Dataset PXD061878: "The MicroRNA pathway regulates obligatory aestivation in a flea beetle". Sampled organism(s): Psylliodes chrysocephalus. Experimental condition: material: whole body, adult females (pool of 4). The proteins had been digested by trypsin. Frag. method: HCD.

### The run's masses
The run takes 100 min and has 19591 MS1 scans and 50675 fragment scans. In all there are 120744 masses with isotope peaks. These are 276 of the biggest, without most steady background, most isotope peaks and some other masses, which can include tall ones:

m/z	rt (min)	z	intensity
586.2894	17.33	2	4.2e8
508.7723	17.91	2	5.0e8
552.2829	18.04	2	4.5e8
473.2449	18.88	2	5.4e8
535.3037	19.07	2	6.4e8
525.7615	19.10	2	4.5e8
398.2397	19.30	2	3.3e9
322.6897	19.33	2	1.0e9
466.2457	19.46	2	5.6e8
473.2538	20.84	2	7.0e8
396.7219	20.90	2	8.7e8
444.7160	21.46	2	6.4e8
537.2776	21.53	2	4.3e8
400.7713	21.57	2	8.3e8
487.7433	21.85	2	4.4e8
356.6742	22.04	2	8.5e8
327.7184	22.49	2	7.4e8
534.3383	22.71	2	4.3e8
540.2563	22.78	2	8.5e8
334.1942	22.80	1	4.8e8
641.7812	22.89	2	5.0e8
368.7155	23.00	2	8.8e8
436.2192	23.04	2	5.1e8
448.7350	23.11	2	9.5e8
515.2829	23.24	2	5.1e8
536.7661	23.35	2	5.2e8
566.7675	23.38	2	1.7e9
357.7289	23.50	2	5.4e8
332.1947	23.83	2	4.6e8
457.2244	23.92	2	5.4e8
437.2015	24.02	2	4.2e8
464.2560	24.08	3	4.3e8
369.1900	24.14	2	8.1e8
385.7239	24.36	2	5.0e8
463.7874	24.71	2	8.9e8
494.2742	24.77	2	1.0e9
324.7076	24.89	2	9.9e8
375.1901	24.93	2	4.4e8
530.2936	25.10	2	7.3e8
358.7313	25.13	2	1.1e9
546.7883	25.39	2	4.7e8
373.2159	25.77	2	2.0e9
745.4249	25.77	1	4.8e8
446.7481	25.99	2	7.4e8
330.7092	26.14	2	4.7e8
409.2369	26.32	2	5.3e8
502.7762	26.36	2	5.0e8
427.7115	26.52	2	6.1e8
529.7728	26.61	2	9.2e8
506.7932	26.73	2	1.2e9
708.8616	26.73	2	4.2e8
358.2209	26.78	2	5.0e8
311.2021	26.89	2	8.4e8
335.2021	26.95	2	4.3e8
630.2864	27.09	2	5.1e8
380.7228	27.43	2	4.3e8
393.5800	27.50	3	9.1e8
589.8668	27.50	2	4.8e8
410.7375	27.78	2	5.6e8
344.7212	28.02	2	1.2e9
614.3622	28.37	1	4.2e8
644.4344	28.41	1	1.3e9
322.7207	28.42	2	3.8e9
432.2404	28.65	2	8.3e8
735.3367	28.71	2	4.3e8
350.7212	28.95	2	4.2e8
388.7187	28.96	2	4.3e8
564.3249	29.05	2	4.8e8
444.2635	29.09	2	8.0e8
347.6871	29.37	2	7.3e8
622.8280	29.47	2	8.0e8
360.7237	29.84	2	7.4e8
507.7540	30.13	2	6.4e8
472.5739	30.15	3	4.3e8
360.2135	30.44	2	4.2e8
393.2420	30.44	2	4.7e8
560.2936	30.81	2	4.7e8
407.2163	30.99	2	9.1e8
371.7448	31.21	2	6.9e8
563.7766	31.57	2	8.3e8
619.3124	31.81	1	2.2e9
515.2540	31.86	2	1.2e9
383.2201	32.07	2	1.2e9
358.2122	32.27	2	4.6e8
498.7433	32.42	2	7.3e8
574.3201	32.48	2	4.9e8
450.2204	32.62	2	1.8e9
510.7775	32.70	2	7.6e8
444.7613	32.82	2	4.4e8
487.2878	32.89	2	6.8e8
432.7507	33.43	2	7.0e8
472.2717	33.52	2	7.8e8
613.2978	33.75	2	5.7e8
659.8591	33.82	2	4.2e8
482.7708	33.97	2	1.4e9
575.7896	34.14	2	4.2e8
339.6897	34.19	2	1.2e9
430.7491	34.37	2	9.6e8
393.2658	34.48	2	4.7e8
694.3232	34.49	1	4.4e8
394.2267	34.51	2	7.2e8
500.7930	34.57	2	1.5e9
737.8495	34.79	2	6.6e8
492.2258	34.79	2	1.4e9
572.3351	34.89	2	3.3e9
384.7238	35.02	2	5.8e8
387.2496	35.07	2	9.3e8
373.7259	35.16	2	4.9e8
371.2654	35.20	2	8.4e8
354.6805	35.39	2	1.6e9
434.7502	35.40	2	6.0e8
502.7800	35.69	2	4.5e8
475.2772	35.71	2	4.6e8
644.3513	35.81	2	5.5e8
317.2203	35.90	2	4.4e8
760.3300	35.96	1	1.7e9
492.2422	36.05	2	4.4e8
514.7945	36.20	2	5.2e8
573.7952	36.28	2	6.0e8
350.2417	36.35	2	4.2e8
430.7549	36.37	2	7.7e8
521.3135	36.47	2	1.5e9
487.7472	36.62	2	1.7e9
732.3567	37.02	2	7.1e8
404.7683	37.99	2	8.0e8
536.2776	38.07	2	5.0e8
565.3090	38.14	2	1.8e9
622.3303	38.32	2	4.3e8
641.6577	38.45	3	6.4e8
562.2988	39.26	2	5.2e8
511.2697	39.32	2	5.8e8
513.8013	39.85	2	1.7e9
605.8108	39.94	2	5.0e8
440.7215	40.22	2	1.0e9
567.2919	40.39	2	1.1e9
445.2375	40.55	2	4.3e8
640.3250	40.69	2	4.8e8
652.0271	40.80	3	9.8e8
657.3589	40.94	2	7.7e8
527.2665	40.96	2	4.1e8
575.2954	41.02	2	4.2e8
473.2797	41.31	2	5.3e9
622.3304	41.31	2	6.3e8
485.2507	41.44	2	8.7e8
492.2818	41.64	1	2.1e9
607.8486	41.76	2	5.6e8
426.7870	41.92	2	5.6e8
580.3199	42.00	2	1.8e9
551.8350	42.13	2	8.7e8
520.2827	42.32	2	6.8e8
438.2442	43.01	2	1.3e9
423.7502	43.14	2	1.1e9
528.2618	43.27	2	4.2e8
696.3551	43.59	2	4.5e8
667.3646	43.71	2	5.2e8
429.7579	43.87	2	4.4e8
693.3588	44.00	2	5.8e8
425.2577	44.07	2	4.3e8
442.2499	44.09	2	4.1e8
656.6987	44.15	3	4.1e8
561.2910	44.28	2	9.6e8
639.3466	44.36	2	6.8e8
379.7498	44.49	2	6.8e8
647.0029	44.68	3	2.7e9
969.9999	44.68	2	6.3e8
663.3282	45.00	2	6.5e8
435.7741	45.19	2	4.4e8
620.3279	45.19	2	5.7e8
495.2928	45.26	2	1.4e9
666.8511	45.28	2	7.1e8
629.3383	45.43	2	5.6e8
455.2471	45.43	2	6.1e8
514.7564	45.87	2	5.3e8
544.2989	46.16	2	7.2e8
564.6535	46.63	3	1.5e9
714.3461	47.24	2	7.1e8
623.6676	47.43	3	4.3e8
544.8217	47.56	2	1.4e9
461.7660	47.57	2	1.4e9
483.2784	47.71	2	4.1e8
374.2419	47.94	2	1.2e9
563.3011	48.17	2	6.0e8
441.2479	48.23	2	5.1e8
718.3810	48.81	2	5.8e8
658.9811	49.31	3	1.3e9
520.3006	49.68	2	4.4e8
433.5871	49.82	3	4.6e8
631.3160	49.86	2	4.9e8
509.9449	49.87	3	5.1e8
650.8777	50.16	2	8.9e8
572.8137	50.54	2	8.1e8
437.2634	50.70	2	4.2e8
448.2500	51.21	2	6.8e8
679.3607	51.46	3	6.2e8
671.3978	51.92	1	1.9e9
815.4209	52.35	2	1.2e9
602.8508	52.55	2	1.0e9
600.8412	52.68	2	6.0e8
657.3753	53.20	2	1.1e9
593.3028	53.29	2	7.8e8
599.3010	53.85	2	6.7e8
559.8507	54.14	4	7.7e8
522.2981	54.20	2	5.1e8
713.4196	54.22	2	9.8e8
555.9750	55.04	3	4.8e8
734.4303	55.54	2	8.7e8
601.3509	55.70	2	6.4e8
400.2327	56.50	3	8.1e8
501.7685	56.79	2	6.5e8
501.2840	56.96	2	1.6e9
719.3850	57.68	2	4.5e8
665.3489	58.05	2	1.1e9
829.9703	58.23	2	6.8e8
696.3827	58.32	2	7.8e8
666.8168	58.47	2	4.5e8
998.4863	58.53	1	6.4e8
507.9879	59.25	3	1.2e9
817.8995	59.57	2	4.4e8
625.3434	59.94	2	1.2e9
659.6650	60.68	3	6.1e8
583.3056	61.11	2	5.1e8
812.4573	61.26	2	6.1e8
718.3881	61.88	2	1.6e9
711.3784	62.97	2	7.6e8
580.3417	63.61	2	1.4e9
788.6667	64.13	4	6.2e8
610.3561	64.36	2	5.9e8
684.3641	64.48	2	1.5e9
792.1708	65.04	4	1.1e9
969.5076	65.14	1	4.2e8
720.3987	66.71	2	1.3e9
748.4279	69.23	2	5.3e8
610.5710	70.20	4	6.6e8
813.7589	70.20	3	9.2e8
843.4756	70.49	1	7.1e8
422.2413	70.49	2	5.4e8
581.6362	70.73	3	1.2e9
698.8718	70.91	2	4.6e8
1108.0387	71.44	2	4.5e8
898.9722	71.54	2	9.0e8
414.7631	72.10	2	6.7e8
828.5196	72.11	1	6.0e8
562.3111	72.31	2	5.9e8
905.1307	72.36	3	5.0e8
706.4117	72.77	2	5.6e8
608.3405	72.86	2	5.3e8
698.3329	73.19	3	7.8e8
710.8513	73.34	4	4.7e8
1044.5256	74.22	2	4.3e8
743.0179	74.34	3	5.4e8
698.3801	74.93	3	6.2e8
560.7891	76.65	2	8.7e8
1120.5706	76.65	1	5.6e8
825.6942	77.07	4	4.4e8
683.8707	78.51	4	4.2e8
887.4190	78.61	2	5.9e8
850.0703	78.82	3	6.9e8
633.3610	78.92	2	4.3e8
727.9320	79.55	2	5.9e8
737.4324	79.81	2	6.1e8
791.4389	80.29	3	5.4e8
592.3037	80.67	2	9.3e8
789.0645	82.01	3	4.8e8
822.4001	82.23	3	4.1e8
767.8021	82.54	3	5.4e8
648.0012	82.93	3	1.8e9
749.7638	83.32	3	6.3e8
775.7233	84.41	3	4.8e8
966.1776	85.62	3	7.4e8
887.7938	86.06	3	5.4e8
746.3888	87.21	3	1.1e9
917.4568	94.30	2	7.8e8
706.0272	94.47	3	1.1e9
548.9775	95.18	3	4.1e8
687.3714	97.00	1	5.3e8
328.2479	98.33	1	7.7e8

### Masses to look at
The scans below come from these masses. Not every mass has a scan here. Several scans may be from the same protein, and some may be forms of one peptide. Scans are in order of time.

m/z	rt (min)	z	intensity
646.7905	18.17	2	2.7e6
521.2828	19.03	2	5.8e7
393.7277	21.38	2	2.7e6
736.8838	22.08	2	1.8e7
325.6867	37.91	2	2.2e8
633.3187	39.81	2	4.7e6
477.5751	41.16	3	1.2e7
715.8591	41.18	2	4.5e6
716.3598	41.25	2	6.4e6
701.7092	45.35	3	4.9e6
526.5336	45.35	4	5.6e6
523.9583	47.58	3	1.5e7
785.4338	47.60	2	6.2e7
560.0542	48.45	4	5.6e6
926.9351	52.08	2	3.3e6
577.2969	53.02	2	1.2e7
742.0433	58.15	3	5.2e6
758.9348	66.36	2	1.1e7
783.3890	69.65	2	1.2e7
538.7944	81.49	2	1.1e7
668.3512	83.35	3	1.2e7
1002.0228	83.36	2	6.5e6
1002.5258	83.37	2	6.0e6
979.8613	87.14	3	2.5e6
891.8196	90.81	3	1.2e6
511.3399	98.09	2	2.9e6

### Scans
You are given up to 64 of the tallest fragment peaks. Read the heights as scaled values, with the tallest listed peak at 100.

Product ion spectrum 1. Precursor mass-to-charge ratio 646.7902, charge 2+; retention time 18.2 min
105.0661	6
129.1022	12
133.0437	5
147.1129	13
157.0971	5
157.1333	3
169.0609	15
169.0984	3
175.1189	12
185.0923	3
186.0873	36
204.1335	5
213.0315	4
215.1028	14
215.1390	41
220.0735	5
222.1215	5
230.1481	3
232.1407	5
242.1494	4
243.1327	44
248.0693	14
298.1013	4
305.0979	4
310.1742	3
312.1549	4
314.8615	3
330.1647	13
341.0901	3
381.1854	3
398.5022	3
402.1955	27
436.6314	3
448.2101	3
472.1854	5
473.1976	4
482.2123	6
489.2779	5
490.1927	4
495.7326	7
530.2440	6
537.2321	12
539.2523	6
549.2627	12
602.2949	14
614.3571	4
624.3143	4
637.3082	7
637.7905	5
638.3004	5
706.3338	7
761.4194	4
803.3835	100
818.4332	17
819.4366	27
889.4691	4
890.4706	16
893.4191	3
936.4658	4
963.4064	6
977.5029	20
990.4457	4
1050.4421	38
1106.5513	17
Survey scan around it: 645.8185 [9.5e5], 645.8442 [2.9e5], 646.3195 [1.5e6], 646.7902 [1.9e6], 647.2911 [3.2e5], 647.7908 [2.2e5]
Leading candidate: LESC(cam)PGC(cam)SLNR
Estimated confidence: confident
Runners-up: none found
Source protein: Selenoprotein M (PSYICH_LOCUS3945, A0A9P0CHK3)
Labelled peaks: 175.1189 (y1), 489.2779 (y4), 706.3338 (y6), 803.3835 (y7), 402.1955 (y7(2+)), 963.4064 (y8), 482.2123 (y8(2+)), 1050.4421 (y9), 243.1327 (b2), 330.1647 (b3), 490.1927 (b4), 473.1976 (y8-H2O(2+)), 312.1549 (b3-H2O), 472.1854 (b4-H2O), 215.1390 (a2), 637.7905 (precursor-H2O(2+)), 220.0735 (internal SC(cam)-CO), 248.0693 (internal SC(cam)), 133.0437 (C(cam) immonium)
Likely interfering peptide: GQESAGIVTSEGR, 2+, precursor 645.82. Ions: 186.0873 (b2), 232.1407 (y2), 549.2627 (y5), 761.4194 (y7), 818.4332 (y8), 889.4691 (y9)

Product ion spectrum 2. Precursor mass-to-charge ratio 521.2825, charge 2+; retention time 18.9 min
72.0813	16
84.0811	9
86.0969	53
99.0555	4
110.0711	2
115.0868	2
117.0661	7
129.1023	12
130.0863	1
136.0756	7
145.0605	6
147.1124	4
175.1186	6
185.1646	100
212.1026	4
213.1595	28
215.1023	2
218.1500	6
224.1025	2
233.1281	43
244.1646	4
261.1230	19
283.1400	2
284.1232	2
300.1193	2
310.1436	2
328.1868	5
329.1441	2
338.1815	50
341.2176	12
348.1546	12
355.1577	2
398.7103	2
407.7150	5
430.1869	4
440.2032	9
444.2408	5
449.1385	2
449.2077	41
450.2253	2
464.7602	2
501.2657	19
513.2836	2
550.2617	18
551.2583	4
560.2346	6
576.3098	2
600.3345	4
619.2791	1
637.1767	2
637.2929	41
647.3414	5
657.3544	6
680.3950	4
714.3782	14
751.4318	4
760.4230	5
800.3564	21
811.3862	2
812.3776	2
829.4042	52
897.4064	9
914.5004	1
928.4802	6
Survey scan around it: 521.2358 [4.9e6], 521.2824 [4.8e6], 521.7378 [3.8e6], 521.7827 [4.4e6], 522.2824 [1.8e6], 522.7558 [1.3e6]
Leading candidate: LVDGGVGPEAK
Estimated confidence: confident
Runners-up: none found
Source protein: Uncharacterized protein (PSYICH_LOCUS15705, A0A9P0D7K9)
Labelled peaks: 147.1124 (y1), 218.1500 (y2), 444.2408 (y4), 501.2657 (y5), 600.3345 (y6), 657.3544 (y7), 714.3782 (y8), 829.4042 (y9), 928.4802 (y10), 213.1595 (b2), 328.1868 (b3), 129.1023 (y1-H2O), 130.0863 (y1-NH3), 811.3862 (y9-H2O), 812.3776 (y9-NH3), 185.1646 (a2), 215.1023 (internal VD), 284.1232 (internal GPE), 329.1441 (internal VDGG), 355.1577 (internal GPEA), 72.0813 (V immonium), 84.0811 (K-NH3 immonium), 86.0969 (L/I immonium)
Likely interfering peptide: GSPYSPDYR, 2+, precursor 521.24. Ions: 145.0605 (b2), 175.1186 (y1), 338.1815 (y2), 550.2617 (y4), 637.2929 (y5), 800.3564 (y6), 897.4064 (y7)

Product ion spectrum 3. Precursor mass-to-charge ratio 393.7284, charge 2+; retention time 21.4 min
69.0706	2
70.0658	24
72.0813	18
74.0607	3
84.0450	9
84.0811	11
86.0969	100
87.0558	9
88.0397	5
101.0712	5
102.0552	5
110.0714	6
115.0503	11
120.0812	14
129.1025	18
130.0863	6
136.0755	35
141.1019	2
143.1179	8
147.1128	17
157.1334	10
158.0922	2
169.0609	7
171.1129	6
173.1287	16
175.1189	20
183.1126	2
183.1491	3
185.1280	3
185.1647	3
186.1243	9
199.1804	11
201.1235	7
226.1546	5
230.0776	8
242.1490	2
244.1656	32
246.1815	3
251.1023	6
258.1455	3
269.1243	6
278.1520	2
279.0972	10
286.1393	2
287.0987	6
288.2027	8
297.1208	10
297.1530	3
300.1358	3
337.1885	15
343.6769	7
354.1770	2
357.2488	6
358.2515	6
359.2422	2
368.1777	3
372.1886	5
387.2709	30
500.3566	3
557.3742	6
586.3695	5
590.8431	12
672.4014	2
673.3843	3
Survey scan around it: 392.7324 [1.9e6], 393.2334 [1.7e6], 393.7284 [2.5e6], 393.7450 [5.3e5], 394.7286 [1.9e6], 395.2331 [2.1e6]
Leading candidate: GGDGIVIR
Estimated confidence: confident
Runners-up: none found
Source protein: Uncharacterized protein (PSYICH_LOCUS938, A0A9P0CA98)
Labelled peaks: 175.1189 (y1), 288.2027 (y2), 387.2709 (y3), 500.3566 (y4), 557.3742 (y5), 672.4014 (y6), 115.0503 (b2), 230.0776 (b3), 287.0987 (b4), 158.0922 (y1-NH3), 87.0558 (a2), 286.1393 (internal DGI), 72.0813 (V immonium), 86.0969 (L/I immonium), 88.0397 (D immonium)

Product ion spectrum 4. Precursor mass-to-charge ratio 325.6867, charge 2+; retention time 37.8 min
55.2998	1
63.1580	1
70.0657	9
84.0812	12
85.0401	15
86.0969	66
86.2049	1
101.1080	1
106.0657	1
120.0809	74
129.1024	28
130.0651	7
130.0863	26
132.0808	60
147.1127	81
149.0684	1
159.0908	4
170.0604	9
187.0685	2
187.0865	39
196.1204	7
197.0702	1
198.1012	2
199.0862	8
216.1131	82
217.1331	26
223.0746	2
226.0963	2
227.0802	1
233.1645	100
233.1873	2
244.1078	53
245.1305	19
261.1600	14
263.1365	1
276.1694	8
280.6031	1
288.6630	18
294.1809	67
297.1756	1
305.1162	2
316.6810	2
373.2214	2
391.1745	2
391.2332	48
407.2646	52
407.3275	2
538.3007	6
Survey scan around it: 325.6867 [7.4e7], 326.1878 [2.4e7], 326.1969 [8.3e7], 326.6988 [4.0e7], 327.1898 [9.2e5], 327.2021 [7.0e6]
Leading candidate: unknown

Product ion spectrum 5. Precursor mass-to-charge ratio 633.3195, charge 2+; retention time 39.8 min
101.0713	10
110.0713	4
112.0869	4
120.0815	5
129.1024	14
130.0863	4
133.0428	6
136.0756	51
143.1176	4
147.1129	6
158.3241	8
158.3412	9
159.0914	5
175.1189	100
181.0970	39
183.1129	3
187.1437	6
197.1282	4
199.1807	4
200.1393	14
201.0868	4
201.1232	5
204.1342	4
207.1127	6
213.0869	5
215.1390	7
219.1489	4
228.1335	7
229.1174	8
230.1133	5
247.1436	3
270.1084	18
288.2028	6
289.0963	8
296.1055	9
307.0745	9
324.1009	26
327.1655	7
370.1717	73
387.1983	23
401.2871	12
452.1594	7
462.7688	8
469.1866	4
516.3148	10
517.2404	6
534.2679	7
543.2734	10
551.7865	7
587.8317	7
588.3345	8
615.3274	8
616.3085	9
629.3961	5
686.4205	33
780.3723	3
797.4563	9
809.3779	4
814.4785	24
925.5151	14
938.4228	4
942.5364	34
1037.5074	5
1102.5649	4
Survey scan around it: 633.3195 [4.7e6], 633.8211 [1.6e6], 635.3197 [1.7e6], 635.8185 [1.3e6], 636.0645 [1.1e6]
Leading candidate: YC(cam)QQGLDLLR
Estimated confidence: confident
Runners-up: none found
Source protein: CHK kinase-like domain-containing protein (PSYICH_LOCUS9448, A0A9P0CYF7)
Labelled peaks: 175.1189 (y1), 288.2028 (y2), 401.2871 (y3), 516.3148 (y4), 629.3961 (y5), 686.4205 (y6), 814.4785 (y7), 942.5364 (y8), 1102.5649 (y9), 551.7865 (y9(2+)), 324.1009 (b2), 452.1594 (b3), 797.4563 (y7-NH3), 925.5151 (y8-NH3), 462.7688 (y8-H2O(2+)), 543.2734 (y9-NH3(2+)), 296.1055 (a2), 201.1232 (internal LD-CO), 229.1174 (internal LD), 289.0963 (internal C(cam)Q), 101.0713 (Q immonium), 112.0869 (R-NH3 immonium), 133.0428 (C(cam) immonium), 136.0756 (Y immonium)

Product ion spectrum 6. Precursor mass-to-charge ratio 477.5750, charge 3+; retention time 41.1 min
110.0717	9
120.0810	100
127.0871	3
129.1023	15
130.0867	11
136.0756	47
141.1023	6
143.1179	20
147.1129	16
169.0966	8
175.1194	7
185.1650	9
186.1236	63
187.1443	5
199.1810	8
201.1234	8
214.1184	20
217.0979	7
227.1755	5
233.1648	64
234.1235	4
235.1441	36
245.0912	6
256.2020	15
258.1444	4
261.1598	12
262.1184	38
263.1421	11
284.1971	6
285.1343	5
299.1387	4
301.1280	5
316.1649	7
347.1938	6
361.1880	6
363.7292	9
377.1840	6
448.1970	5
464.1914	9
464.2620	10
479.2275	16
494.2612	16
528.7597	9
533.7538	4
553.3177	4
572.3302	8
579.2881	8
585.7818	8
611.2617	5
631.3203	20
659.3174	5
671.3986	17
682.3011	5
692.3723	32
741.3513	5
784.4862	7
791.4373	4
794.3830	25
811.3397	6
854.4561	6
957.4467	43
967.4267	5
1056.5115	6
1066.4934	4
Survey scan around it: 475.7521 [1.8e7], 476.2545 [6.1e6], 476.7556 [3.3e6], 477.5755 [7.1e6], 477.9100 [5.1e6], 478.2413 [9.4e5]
Leading candidate: LFNVYYHFAEK
Estimated confidence: confident
Runners-up: none found
Source protein: CHK kinase-like domain-containing protein (PSYICH_LOCUS9448, A0A9P0CYF7)
Labelled peaks: 147.1129 (y1), 347.1938 (y3), 494.2612 (y4), 631.3203 (y5), 316.1649 (y5(2+)), 794.3830 (y6), 957.4467 (y7), 479.2275 (y7(2+)), 1056.5115 (y8), 528.7597 (y8(2+)), 585.7818 (y9(2+)), 659.3174 (y10(2+)), 261.1598 (b2), 129.1023 (y1-H2O), 130.0867 (y1-NH3), 258.1444 (y2-H2O), 233.1648 (a2), 186.1236 (internal NV-CO), 214.1184 (internal NV), 234.1235 (internal FN-CO), 262.1184 (internal FN), 285.1343 (internal HF), 301.1280 (internal YH), 361.1880 (internal FNV), 377.1840 (internal NVY), 448.1970 (internal YHF), 464.1914 (internal YYH), 611.2617 (internal YYHF), 110.0717 (H immonium), 120.0810 (F immonium), 136.0756 (Y immonium)

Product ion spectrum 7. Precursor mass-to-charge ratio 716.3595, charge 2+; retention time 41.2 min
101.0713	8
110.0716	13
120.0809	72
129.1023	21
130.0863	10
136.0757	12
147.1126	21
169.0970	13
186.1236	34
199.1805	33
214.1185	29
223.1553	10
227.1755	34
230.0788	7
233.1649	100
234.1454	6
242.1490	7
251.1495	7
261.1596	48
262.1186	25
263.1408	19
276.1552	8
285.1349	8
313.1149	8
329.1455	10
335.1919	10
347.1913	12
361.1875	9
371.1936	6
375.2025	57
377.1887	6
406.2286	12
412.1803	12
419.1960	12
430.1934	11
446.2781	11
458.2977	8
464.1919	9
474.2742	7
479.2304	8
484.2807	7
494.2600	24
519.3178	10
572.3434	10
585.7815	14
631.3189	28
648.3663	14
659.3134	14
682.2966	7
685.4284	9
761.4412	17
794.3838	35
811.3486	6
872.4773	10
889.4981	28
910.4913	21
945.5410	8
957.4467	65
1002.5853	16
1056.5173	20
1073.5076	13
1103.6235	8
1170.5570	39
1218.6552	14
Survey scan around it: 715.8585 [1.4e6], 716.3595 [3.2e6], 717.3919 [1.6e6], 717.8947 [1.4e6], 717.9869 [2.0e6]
Leading candidate: LFNVYYHFAEK as its M+1 isotope
Estimated confidence: confident
Runners-up: none found
Source protein: CHK kinase-like domain-containing protein (PSYICH_LOCUS9448, A0A9P0CYF7)
Labelled peaks: 147.1126 (y1), 276.1552 (y2), 347.1913 (y3), 494.2600 (y4), 631.3189 (y5), 794.3838 (y6), 957.4467 (y7), 479.2304 (y7(2+)), 1056.5173 (y8), 1170.5570 (y9), 585.7815 (y9(2+)), 659.3134 (y10(2+)), 261.1596 (b2), 375.2025 (b3), 474.2742 (b4), 129.1023 (y1-H2O), 130.0863 (y1-NH3), 233.1649 (a2), 446.2781 (a4), 186.1236 (internal NV-CO), 214.1185 (internal NV), 262.1186 (internal FN), 263.1408 (internal VY), 285.1349 (internal HF), 361.1875 (internal FNV), 464.1919 (internal YYH), 110.0716 (H immonium), 120.0809 (F immonium), 136.0757 (Y immonium)

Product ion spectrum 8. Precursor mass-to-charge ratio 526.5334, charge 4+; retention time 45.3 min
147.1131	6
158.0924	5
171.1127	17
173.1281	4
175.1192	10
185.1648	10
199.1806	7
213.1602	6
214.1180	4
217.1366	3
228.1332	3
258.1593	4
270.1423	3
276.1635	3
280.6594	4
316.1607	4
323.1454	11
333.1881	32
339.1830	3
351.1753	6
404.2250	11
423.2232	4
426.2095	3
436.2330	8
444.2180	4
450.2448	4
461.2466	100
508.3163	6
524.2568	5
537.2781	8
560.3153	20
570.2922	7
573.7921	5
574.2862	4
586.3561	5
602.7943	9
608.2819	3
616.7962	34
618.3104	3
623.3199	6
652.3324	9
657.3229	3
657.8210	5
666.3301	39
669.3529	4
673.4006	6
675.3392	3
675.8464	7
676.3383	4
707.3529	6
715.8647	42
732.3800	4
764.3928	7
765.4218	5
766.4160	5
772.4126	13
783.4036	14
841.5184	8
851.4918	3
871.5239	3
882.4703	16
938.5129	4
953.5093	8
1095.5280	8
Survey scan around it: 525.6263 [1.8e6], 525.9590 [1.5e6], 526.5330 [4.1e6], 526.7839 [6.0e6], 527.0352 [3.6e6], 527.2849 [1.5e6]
Leading candidate: NAHLTMDVVNHVVLVGAGTR
Estimated confidence: confident
Runners-up: none found
Source protein: Hypoxia up-regulated protein 1 (PSYICH_LOCUS4985, A0A9P0CK86)
Labelled peaks: 175.1192 (y1), 276.1635 (y2), 333.1881 (y3), 404.2250 (y4), 461.2466 (y5), 560.3153 (y6), 280.6594 (y6(2+)), 673.4006 (y7), 323.1454 (b3), 436.2330 (b4), 537.2781 (b5), 1095.5280 (b10), 616.7962 (b11(2+)), 666.3301 (b12(2+)), 715.8647 (b13(2+)), 772.4126 (b14(2+)), 258.1593 (y2-H2O), 316.1607 (y3-NH3), 444.2180 (y5-NH3), 882.4703 (y17-NH3(2+)), 608.2819 (b11-NH3(2+)), 657.3229 (b12-H2O(2+)), 657.8210 (b12-NH3(2+)), 707.3529 (b13-NH3(2+)), 158.0924 (a2), 185.1648 (internal VL-CO), 213.1602 (internal VL), 214.1180 (internal VN), 228.1332 (internal VGA), 351.1753 (internal VNH), 450.2448 (internal VVNH)

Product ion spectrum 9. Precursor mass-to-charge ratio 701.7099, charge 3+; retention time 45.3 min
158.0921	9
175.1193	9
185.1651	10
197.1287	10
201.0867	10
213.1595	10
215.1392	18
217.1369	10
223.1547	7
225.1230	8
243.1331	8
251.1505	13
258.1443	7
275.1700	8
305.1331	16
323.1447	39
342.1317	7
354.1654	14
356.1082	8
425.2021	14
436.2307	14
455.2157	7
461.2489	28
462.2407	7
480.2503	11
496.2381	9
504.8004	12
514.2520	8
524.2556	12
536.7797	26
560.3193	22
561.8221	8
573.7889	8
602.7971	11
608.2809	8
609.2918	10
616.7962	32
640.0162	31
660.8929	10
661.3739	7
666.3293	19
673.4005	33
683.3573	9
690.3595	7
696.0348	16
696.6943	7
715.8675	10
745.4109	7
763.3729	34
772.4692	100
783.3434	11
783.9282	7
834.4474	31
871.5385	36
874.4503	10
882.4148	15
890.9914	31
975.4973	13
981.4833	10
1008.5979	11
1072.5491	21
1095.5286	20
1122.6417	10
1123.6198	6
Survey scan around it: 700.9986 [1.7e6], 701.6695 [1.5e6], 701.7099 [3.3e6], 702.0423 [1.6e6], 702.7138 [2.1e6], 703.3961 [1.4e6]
The same neutral mass as scan 8, at another charge and at about the same time. Recurring here: scan 8's b10, b11(2+), b12(2+), b13(2+), y1, y5, y6 and y7.
Leading candidate: NAHLTMDVVNHVVLVGAGTR
Estimated confidence: confident
Runners-up: none found
Source protein: Hypoxia up-regulated protein 1 (PSYICH_LOCUS4985, A0A9P0CK86)
Labelled peaks: 175.1193 (y1), 461.2489 (y5), 560.3193 (y6), 673.4005 (y7), 772.4692 (y8), 871.5385 (y9), 1008.5979 (y10), 504.8004 (y10(2+)), 1122.6417 (y11), 561.8221 (y11(2+)), 660.8929 (y13(2+)), 783.9282 (y15(2+)), 834.4474 (y16(2+)), 890.9914 (y17(2+)), 640.0162 (y18(3+)), 323.1447 (b3), 436.2307 (b4), 783.3434 (b7), 882.4148 (b8), 981.4833 (b9), 1095.5286 (b10), 616.7962 (b11(2+)), 666.3293 (b12(2+)), 715.8675 (b13(2+)), 305.1331 (b3-H2O), 608.2809 (b11-NH3(2+)), 158.0921 (a2), 696.0348 (precursor-NH3(3+)), 185.1651 (internal VL-CO), 197.1287 (internal LT-H2O), 213.1595 (internal VL), 215.1392 (internal LT), 223.1547 (internal HL-CO), 251.1505 (internal HL)

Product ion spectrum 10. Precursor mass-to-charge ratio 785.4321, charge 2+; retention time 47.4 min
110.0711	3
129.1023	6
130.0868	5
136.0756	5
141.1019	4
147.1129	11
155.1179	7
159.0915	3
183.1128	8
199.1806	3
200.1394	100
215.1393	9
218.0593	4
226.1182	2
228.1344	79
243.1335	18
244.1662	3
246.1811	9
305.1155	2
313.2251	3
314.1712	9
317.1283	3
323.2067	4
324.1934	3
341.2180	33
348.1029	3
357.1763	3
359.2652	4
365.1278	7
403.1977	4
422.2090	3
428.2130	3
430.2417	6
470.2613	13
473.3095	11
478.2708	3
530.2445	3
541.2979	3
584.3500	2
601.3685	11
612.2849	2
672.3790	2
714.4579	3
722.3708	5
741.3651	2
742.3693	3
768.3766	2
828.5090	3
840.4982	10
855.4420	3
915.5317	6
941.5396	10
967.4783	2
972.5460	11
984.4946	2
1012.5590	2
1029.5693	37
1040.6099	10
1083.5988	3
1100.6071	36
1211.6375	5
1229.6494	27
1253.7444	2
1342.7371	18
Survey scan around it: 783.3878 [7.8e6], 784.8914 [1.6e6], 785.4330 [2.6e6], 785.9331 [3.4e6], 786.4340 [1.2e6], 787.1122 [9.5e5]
Leading candidate: NILEAGGSNIQNIVK
Estimated confidence: confident
Runners-up: none found
Source protein: Uncharacterized protein (PSYICH_LOCUS15705, A0A9P0D7K9)
Labelled peaks: 147.1129 (y1), 246.1811 (y2), 359.2652 (y3), 473.3095 (y4), 601.3685 (y5), 714.4579 (y6), 915.5317 (y8), 972.5460 (y9), 1029.5693 (y10), 1100.6071 (y11), 1229.6494 (y12), 1342.7371 (y13), 228.1344 (b2), 341.2180 (b3), 470.2613 (b4), 541.2979 (b5), 742.3693 (b8), 129.1023 (y1-H2O), 130.0868 (y1-NH3), 1211.6375 (y12-H2O), 323.2067 (b3-H2O), 324.1934 (b3-NH3), 200.1394 (a2), 313.2251 (a3), 215.1393 (internal LE-CO), 243.1335 (internal LE), 314.1712 (internal LEA)

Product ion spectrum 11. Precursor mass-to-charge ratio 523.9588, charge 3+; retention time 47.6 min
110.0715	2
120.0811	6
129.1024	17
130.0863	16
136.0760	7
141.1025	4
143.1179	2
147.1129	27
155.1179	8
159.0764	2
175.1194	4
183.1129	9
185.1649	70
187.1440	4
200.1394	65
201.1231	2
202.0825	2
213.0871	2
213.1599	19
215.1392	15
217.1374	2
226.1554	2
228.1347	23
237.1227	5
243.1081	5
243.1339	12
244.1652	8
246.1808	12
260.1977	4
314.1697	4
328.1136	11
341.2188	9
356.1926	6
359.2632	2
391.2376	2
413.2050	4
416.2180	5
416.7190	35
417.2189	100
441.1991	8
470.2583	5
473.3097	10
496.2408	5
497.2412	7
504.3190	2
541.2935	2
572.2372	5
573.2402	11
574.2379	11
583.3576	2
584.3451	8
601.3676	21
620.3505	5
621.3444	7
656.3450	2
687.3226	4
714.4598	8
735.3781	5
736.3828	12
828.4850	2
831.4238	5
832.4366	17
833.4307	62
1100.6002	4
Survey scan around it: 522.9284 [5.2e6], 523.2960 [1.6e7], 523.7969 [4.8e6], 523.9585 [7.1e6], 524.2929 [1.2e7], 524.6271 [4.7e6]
Same neutral mass as scan 10, at another charge and at about the same time. Recurring here: that scan's b5, y1, y2, y3, y4, y5, y6 and y11.
Leading candidate: NILEAGGSNIQNIVK
Estimated confidence: confident
Runners-up: none found
Source protein: Uncharacterized protein (PSYICH_LOCUS15705, A0A9P0D7K9)
Labelled peaks: 147.1129 (y1), 246.1808 (y2), 359.2632 (y3), 473.3097 (y4), 601.3676 (y5), 714.4598 (y6), 828.4850 (y7), 1100.6002 (y11), 228.1347 (b2), 341.2188 (b3), 470.2583 (b4), 541.2935 (b5), 129.1024 (y1-H2O), 130.0863 (y1-NH3), 584.3451 (y5-NH3), 200.1394 (a2), 202.0825 (internal GGS), 314.1697 (internal LEA), 356.1926 (internal NIQ)

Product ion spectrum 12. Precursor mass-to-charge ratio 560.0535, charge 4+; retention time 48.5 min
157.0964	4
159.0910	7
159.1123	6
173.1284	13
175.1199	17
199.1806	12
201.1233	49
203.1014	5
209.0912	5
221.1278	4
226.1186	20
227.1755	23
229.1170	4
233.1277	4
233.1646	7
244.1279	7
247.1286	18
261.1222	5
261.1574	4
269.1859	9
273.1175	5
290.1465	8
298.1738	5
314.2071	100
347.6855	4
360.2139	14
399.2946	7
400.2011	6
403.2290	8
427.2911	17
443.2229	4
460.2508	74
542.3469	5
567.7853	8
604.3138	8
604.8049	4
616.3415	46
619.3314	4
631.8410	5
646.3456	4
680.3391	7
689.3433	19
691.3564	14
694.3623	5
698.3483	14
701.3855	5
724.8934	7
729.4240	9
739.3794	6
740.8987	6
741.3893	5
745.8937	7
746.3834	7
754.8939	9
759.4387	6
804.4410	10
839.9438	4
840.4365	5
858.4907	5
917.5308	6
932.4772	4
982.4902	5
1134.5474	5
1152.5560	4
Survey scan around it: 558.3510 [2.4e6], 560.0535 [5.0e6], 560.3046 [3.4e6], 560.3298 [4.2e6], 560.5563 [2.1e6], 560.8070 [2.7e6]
Leading candidate: DKPYVEIHPQSTILGVGIDR
Estimated confidence: confident
Runners-up: none found
Source protein: Hypoxia up-regulated protein 1 (PSYICH_LOCUS4985, A0A9P0CK86)
Labelled peaks: 175.1199 (y1), 290.1465 (y2), 403.2290 (y3), 460.2508 (y4), 616.3415 (y6), 729.4240 (y7), 244.1279 (b2), 982.4902 (b8), 604.3138 (b10(2+)), 698.3483 (b12(2+)), 754.8939 (b13(2+)), 839.9438 (b15(2+)), 273.1175 (y2-NH3), 443.2229 (y4-NH3), 226.1186 (b2-H2O), 689.3433 (b12-H2O(2+)), 745.8937 (b13-H2O(2+)), 746.3834 (b13-NH3(2+)), 739.3794 (internal PYVEIH)

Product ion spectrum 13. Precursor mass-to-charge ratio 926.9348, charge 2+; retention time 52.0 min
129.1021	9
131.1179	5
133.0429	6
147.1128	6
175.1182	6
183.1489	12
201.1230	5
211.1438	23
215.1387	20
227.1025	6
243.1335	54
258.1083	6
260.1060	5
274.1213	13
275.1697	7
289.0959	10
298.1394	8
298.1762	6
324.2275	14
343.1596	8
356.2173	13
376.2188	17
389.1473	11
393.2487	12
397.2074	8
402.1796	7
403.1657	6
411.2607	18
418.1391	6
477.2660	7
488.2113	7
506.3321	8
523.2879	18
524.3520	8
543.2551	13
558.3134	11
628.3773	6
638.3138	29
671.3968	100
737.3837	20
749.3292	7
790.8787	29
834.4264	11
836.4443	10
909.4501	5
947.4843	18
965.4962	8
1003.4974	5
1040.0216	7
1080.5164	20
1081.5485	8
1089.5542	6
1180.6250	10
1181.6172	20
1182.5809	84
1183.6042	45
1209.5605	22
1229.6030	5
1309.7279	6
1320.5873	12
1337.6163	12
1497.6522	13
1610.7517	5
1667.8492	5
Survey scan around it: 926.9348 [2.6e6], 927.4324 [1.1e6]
Leading candidate: IELC(cam)QEDEVVDFTQK
Estimated confidence: confident
Runners-up: none found
Source protein: CHK kinase-like domain-containing protein (PSYICH_LOCUS9448, A0A9P0CYF7)
Labelled peaks: 147.1128 (y1), 275.1697 (y2), 376.2188 (y3), 523.2879 (y4), 638.3138 (y5), 737.3837 (y6), 836.4443 (y7), 965.4962 (y8), 1080.5164 (y9), 1209.5605 (y10), 1337.6163 (y11), 1497.6522 (y12), 749.3292 (y12(2+)), 1610.7517 (y13), 243.1335 (b2), 356.2173 (b3), 129.1021 (y1-H2O), 947.4843 (y8-H2O), 1320.5873 (y11-NH3), 215.1387 (a2), 402.1796 (internal LC(cam)Q), 403.1657 (internal ELC(cam)), 418.1391 (internal C(cam)QE), 133.0429 (C(cam) immonium)

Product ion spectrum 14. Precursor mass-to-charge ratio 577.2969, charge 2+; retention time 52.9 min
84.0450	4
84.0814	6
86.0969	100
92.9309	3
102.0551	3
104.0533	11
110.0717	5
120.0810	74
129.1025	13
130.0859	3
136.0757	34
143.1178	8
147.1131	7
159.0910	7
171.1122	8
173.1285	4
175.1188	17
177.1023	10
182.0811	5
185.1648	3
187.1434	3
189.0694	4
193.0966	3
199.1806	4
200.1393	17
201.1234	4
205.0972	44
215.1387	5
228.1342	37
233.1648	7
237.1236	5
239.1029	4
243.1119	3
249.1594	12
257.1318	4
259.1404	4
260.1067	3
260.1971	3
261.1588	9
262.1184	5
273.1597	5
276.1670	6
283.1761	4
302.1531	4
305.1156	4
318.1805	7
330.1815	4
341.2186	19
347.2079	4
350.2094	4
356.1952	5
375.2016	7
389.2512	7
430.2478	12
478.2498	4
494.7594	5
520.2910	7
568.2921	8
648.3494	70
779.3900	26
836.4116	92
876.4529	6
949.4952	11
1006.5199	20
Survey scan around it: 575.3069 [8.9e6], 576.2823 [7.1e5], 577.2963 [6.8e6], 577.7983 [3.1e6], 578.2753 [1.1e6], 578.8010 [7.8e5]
Leading candidate: FGLGMAGMITR
Estimated confidence: confident
Runners-up: none found
Source protein: CHK kinase-like domain-containing protein (PSYICH_LOCUS9448, A0A9P0CYF7)
Labelled peaks: 175.1188 (y1), 276.1670 (y2), 389.2512 (y3), 520.2910 (y4), 648.3494 (y6), 779.3900 (y7), 836.4116 (y8), 949.4952 (y9), 1006.5199 (y10), 205.0972 (b2), 318.1805 (b3), 375.2016 (b4), 259.1404 (y2-NH3), 494.7594 (y10-H2O(2+)), 177.1023 (a2), 347.2079 (a4), 568.2921 (precursor-H2O(2+)), 143.1178 (internal GL-CO), 171.1122 (internal GL), 187.1434 (internal IT-CO), 189.0694 (internal GM), 215.1387 (internal IT), 228.1342 (internal GLG), 260.1067 (internal GMA), 302.1531 (internal LGM), 86.0969 (L/I immonium), 104.0533 (M immonium), 120.0810 (F immonium)

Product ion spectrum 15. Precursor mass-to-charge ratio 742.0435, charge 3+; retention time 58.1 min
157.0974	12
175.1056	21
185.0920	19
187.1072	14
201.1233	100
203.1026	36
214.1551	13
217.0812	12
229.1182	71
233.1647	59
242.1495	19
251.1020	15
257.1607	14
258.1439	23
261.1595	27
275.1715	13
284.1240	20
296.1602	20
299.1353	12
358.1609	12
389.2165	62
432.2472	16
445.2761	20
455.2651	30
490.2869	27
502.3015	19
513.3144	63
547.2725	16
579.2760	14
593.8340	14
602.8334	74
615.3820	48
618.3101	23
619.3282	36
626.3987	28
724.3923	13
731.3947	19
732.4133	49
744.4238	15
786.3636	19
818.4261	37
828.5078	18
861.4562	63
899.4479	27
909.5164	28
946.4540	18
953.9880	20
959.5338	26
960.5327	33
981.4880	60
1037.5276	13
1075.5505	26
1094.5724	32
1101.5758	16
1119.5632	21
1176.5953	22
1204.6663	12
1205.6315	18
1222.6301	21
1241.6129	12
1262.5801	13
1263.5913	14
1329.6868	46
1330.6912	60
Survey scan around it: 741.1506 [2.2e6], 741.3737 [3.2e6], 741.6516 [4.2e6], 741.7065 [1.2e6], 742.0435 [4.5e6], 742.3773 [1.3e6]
Leading candidate: TTNPEKDIFTDVEIETLEK as its M+2 isotope
Estimated confidence: confident
Runners-up: none found
Source protein: Hypoxia up-regulated protein 1 (PSYICH_LOCUS4985, A0A9P0CK86)
Labelled peaks: 490.2869 (y4), 619.3282 (y5), 732.4133 (y6), 861.4562 (y7), 960.5327 (y8), 1075.5505 (y9), 1176.5953 (y10), 203.1026 (b2), 786.3636 (b7), 899.4479 (b8), 1262.5801 (b11), 258.1439 (y2-H2O), 185.0920 (b2-H2O), 299.1353 (b3-H2O), 175.1056 (a2), 1263.5913 (b11 13C)

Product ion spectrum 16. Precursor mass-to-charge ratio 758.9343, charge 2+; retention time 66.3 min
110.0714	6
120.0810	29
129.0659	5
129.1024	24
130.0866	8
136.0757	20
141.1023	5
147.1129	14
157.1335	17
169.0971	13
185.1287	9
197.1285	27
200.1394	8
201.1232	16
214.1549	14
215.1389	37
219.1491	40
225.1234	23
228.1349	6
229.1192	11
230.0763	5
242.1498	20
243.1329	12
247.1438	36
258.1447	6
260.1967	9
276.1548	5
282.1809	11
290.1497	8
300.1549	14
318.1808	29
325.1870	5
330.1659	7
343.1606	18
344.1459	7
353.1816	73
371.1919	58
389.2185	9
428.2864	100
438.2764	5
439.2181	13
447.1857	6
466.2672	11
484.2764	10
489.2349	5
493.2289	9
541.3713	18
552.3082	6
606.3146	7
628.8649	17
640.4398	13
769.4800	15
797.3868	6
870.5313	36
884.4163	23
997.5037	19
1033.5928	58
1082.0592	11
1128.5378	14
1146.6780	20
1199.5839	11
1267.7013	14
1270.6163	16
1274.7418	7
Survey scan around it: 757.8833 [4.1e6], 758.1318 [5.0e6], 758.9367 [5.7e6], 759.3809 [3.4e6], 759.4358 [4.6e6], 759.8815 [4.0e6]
Leading candidate: EIQIYTEVLPAIK
Estimated confidence: confident
Runners-up: none found
Source protein: CHK kinase-like domain-containing protein (PSYICH_LOCUS9448, A0A9P0CYF7)
Labelled peaks: 147.1129 (y1), 260.1967 (y2), 428.2864 (y4), 541.3713 (y5), 640.4398 (y6), 769.4800 (y7), 870.5313 (y8), 1033.5928 (y9), 1146.6780 (y10), 1274.7418 (y11), 243.1329 (b2), 371.1919 (b3), 484.2764 (b4), 129.1024 (y1-H2O), 130.0866 (y1-NH3), 628.8649 (y11-H2O(2+)), 225.1234 (b2-H2O), 353.1816 (b3-H2O), 466.2672 (b4-H2O), 215.1389 (a2), 141.1023 (internal PA-CO), 157.1335 (internal AI-CO), 169.0971 (internal PA), 185.1287 (internal AI), 201.1232 (internal EV-CO), 214.1549 (internal IQ-CO), 229.1192 (internal EV), 242.1498 (internal IQ), 282.1809 (internal LPA), 330.1659 (internal TEV), 493.2289 (internal YTEV), 136.0757 (Y immonium)
Likely interfering peptide: VFAAMISNMLYEK, 2+, precursor 758.88. Ions: 247.1438 (b2), 276.1548 (y2), 318.1808 (b3), 389.2185 (b4), 439.2181 (y3), 797.3868 (y6), 884.4163 (y7), 997.5037 (y8), 1128.5378 (y9), 1199.5839 (y10), 1270.6163 (y11)

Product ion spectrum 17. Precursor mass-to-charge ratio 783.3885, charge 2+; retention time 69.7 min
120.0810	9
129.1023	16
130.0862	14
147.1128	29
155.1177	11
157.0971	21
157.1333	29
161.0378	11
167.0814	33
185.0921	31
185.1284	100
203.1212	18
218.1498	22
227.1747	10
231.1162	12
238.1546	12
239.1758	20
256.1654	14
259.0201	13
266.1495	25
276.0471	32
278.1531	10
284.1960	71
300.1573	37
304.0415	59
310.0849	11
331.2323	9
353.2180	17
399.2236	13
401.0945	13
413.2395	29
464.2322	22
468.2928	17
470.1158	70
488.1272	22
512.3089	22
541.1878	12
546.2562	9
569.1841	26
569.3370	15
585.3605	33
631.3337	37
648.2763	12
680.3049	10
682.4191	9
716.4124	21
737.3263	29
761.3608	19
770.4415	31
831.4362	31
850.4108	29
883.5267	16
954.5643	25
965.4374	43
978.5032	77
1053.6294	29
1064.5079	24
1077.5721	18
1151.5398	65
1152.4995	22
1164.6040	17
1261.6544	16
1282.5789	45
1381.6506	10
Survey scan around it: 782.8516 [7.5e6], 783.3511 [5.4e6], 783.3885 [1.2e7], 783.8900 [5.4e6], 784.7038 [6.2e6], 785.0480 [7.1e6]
Leading candidate: LAVMSVDLGSEWMK
Estimated confidence: confident
Runners-up: none found
Source protein: Hypoxia up-regulated protein 1 (PSYICH_LOCUS4985, A0A9P0CK86)
Labelled peaks: 147.1128 (y1), 278.1531 (y2), 464.2322 (y3), 680.3049 (y5), 737.3263 (y6), 850.4108 (y7), 965.4374 (y8), 1064.5079 (y9), 1151.5398 (y10), 1282.5789 (y11), 1381.6506 (y12), 185.1284 (b2), 284.1960 (b3), 129.1023 (y1-H2O), 130.0862 (y1-NH3), 157.1333 (a2)

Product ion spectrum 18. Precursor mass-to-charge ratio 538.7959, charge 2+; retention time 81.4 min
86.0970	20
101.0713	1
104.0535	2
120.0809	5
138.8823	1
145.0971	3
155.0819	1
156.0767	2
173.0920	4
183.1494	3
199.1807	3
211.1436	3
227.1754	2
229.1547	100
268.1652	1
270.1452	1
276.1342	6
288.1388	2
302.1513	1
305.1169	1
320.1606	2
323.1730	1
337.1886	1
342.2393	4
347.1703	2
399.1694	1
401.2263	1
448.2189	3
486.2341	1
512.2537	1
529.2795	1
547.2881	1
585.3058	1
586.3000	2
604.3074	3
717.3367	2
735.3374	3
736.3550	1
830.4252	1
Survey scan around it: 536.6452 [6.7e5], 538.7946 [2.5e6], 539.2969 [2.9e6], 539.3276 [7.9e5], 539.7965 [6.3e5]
Leading candidate: TAFQVGMLPL
Estimated confidence: confident
Runners-up: none found
Source protein: Uncharacterized protein (PSYICH_LOCUS15705, A0A9P0D7K9)
Labelled peaks: 229.1547 (y2), 342.2393 (y3), 173.0920 (b2), 320.1606 (b3), 448.2189 (b4), 547.2881 (b5), 604.3074 (b6), 211.1436 (y2-H2O), 155.0819 (b2-H2O), 302.1513 (b3-H2O), 529.2795 (b5-H2O), 586.3000 (b6-H2O), 717.3367 (b7-H2O), 830.4252 (b8-H2O), 145.0971 (a2), 276.1342 (internal FQ), 288.1388 (internal VGM), 347.1703 (internal AFQ), 86.0970 (L/I immonium), 101.0713 (Q immonium), 104.0535 (M immonium), 120.0809 (F immonium)

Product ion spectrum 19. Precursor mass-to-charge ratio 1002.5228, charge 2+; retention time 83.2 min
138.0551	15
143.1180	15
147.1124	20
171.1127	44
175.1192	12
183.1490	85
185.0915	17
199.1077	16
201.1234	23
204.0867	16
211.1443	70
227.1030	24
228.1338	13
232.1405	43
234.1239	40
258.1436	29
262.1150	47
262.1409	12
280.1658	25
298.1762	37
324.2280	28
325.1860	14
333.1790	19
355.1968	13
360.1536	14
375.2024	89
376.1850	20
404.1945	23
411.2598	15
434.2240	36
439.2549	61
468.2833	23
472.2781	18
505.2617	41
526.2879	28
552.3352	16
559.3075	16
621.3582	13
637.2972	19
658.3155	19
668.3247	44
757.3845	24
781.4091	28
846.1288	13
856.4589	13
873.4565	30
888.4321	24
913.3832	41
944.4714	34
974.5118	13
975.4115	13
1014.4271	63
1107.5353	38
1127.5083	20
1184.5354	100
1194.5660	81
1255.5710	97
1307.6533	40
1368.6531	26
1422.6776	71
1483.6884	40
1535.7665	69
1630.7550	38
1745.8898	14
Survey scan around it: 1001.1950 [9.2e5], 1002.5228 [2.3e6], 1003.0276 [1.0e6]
Leading candidate: VASPILDLSYYLYATADK as its M+1 isotope
Estimated confidence: confident
Runners-up: none found
Source protein: CHK kinase-like domain-containing protein (PSYICH_LOCUS9448, A0A9P0CYF7)
Labelled peaks: 147.1124 (y1), 262.1409 (y2), 333.1790 (y3), 434.2240 (y4), 505.2617 (y5), 668.3247 (y6), 781.4091 (y7), 944.4714 (y8), 1107.5353 (y9), 1194.5660 (y10), 1307.6533 (y11), 1422.6776 (y12), 1535.7665 (y13), 1745.8898 (y15), 873.4565 (y15(2+)), 171.1127 (b2), 258.1436 (b3), 355.1968 (b4), 468.2833 (b5), 143.1180 (a2), 280.1658 (internal SPI-H2O), 298.1762 (internal SPI), 324.2280 (internal PIL), 411.2598 (internal SPIL), 439.2549 (internal PILD), 552.3352 (internal PILDL)

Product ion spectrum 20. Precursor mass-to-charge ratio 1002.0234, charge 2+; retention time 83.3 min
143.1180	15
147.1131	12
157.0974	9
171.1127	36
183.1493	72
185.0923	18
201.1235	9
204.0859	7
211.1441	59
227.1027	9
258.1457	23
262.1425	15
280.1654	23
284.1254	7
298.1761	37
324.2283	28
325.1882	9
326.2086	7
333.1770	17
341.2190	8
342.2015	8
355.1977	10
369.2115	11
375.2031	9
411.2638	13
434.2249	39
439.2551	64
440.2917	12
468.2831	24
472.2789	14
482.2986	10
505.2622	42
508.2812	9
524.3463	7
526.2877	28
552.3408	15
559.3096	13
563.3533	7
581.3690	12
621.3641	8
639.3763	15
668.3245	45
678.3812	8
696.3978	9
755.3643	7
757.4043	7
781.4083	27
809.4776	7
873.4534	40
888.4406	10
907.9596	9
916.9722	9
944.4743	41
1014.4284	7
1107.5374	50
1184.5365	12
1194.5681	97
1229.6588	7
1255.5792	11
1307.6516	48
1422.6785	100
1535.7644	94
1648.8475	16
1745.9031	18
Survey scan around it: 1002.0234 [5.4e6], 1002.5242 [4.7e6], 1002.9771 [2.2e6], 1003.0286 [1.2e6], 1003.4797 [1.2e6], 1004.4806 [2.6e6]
Leading candidate: VASPILDLSYYLYATADK
Estimated confidence: confident
Runners-up: none found
Source protein: CHK kinase-like domain-containing protein (PSYICH_LOCUS9448, A0A9P0CYF7)
Labelled peaks: 147.1131 (y1), 262.1425 (y2), 333.1770 (y3), 434.2249 (y4), 505.2622 (y5), 668.3245 (y6), 781.4083 (y7), 944.4743 (y8), 1107.5374 (y9), 1194.5681 (y10), 1307.6516 (y11), 1422.6785 (y12), 1535.7644 (y13), 1648.8475 (y14), 1745.9031 (y15), 873.4534 (y15(2+)), 916.9722 (y16(2+)), 171.1127 (b2), 258.1457 (b3), 355.1977 (b4), 468.2831 (b5), 581.3690 (b6), 696.3978 (b7), 809.4776 (b8), 907.9596 (y16-H2O(2+)), 563.3533 (b6-H2O), 678.3812 (b7-H2O), 143.1180 (a2), 157.0974 (internal SP-CO), 183.1493 (internal PI-CO), 185.0923 (internal SP), 201.1235 (internal LS), 211.1441 (internal PI), 280.1654 (internal SPI-H2O), 298.1761 (internal SPI), 324.2283 (internal PIL), 342.2015 (internal ILD), 369.2115 (internal ASPI), 411.2638 (internal SPIL), 439.2551 (internal PILD), 552.3408 (internal PILDL), 639.3763 (internal PILDLS)

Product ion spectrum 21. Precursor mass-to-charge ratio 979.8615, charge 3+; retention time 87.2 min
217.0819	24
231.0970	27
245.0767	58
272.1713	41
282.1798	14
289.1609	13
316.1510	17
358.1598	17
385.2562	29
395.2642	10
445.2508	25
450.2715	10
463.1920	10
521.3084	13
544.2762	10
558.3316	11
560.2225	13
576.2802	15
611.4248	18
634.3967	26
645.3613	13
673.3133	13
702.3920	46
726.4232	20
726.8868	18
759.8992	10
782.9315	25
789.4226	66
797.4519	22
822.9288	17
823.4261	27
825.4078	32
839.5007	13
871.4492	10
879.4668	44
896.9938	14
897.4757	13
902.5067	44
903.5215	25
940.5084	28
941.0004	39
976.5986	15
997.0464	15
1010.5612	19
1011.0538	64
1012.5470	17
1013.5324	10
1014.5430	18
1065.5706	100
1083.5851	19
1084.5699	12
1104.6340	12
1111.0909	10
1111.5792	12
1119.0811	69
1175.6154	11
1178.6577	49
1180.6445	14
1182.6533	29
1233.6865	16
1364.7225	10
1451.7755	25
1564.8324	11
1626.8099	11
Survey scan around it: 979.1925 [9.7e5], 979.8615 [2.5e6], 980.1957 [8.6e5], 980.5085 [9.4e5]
Leading candidate: APAPLAIYSQAVSFNNLIYLSGSLGVNR as its M+2 isotope
Estimated confidence: confident
Runners-up: none found
Source protein: Uncharacterized protein (PSYICH_LOCUS15705, A0A9P0D7K9)
Labelled peaks: 289.1609 (y2), 445.2508 (y4), 558.3316 (y5), 645.3613 (y6), 702.3920 (y7), 789.4226 (y8), 902.5067 (y9), 1065.5706 (y10), 1178.6577 (y11), 450.2715 (b5), 521.3084 (b6), 634.3967 (b7), 797.4519 (b8), 1012.5470 (b10), 1083.5851 (b11), 1182.6533 (b12), 282.1798 (internal APL), 395.2642 (internal PLAI), 463.1920 (internal SFNN)

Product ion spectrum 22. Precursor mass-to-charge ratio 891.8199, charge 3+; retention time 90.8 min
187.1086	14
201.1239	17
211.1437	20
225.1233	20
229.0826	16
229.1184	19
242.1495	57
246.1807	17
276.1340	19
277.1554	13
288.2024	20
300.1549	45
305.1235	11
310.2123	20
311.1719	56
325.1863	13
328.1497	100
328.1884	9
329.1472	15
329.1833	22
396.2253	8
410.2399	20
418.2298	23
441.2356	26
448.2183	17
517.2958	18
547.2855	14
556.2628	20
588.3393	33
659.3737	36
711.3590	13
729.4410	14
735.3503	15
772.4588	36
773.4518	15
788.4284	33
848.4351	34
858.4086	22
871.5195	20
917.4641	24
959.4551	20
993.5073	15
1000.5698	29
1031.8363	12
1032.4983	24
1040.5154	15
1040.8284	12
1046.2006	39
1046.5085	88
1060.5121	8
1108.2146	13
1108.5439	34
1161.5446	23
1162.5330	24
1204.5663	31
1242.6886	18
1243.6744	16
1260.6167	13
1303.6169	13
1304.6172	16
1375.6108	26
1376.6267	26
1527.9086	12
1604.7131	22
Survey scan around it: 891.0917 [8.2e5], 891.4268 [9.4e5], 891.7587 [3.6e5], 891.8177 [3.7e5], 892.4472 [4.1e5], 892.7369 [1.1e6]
Leading candidate: TAFQVGMLPLNASVEIEVIAAVGDVK as its M+2 isotope
Estimated confidence: confident
Runners-up: none found
Source protein: Uncharacterized protein (PSYICH_LOCUS15705, A0A9P0D7K9)
Labelled peaks: 246.1807 (y2), 418.2298 (y4), 517.2958 (y5), 588.3393 (y6), 659.3737 (y7), 772.4588 (y8), 871.5195 (y9), 1000.5698 (y10), 1242.6886 (y12), 448.2183 (b4), 547.2855 (b5), 735.3503 (b7), 848.4351 (b8), 242.1495 (internal AAV), 325.1863 (internal PLN), 396.2253 (internal PLNA)

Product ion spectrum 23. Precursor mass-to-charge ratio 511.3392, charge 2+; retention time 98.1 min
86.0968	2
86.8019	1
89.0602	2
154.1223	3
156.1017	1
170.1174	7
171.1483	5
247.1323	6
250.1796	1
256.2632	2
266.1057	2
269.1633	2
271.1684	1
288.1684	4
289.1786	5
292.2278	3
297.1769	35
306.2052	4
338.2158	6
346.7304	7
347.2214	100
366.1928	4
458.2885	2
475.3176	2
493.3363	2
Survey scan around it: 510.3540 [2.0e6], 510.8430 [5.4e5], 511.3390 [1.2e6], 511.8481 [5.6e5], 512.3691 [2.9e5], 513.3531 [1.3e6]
Leading candidate: none found

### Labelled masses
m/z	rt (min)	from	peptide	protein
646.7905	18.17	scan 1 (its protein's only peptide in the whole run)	LESC(cam)PGC(cam)SLNR	Selenoprotein M (A0A9P0CHK3) (rests on one peptide)
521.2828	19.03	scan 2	LVDGGVGPEAK	Uncharacterized protein (A0A9P0D7K9)
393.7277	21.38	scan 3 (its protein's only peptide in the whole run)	GGDGIVIR	Uncharacterized protein (A0A9P0CA98) (rests on one peptide)
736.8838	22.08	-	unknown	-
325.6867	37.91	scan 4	unknown	-
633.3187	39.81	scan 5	YC(cam)QQGLDLLR	CHK kinase-like domain-containing protein (A0A9P0CYF7)
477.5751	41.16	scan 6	LFNVYYHFAEK	CHK kinase-like domain-containing protein (A0A9P0CYF7)
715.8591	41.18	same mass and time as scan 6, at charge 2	LFNVYYHFAEK	CHK kinase-like domain-containing protein (A0A9P0CYF7)
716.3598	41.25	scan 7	LFNVYYHFAEK as its M+1 isotope	CHK kinase-like domain-containing protein (A0A9P0CYF7)
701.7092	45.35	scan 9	NAHLTMDVVNHVVLVGAGTR	Hypoxia up-regulated protein 1 (A0A9P0CK86)
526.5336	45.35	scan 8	NAHLTMDVVNHVVLVGAGTR	Hypoxia up-regulated protein 1 (A0A9P0CK86)
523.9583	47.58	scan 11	NILEAGGSNIQNIVK	Uncharacterized protein (A0A9P0D7K9)
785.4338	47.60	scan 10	NILEAGGSNIQNIVK	Uncharacterized protein (A0A9P0D7K9)
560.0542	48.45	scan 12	DKPYVEIHPQSTILGVGIDR	Hypoxia up-regulated protein 1 (A0A9P0CK86)
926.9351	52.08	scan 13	IELC(cam)QEDEVVDFTQK	CHK kinase-like domain-containing protein (A0A9P0CYF7)
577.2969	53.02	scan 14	FGLGMAGMITR	CHK kinase-like domain-containing protein (A0A9P0CYF7)
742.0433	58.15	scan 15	TTNPEKDIFTDVEIETLEK as its M+2 isotope	Hypoxia up-regulated protein 1 (A0A9P0CK86)
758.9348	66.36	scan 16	EIQIYTEVLPAIK	CHK kinase-like domain-containing protein (A0A9P0CYF7)
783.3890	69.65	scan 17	LAVMSVDLGSEWMK	Hypoxia up-regulated protein 1 (A0A9P0CK86)
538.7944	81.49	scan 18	TAFQVGMLPL	Uncharacterized protein (A0A9P0D7K9)
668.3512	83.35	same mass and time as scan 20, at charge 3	VASPILDLSYYLYATADK	CHK kinase-like domain-containing protein (A0A9P0CYF7)
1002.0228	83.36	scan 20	VASPILDLSYYLYATADK	CHK kinase-like domain-containing protein (A0A9P0CYF7)
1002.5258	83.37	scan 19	VASPILDLSYYLYATADK as its M+1 isotope	CHK kinase-like domain-containing protein (A0A9P0CYF7)
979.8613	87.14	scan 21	APAPLAIYSQAVSFNNLIYLSGSLGVNR as its M+2 isotope	Uncharacterized protein (A0A9P0D7K9)
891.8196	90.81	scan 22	TAFQVGMLPLNASVEIEVIAAVGDVK as its M+2 isotope	Uncharacterized protein (A0A9P0D7K9)
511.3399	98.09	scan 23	unknown	-

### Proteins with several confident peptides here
- Scans 2, 10, 11, 18, 21 and 22: 5 peptides of Uncharacterized protein (PSYICH_LOCUS15705, A0A9P0D7K9). These scans cover residues 14-41, 46-56, 64-78 and 108-133 of its 137 residues.
- Scans 5, 6, 7, 13, 14, 16, 19 and 20: 6 peptides of CHK kinase-like domain-containing protein (PSYICH_LOCUS9448, A0A9P0CYF7). These scans cover residues 118-130, 239-248, 322-339, 386-411 and 435-445 of its 447 residues.
- Scans 8, 9, 12, 15 and 17: 4 peptides of Hypoxia up-regulated protein 1 (PSYICH_LOCUS4985, A0A9P0CK86). These scans cover residues 23-36, 242-261, 360-379 and 791-809 of its 930 residues.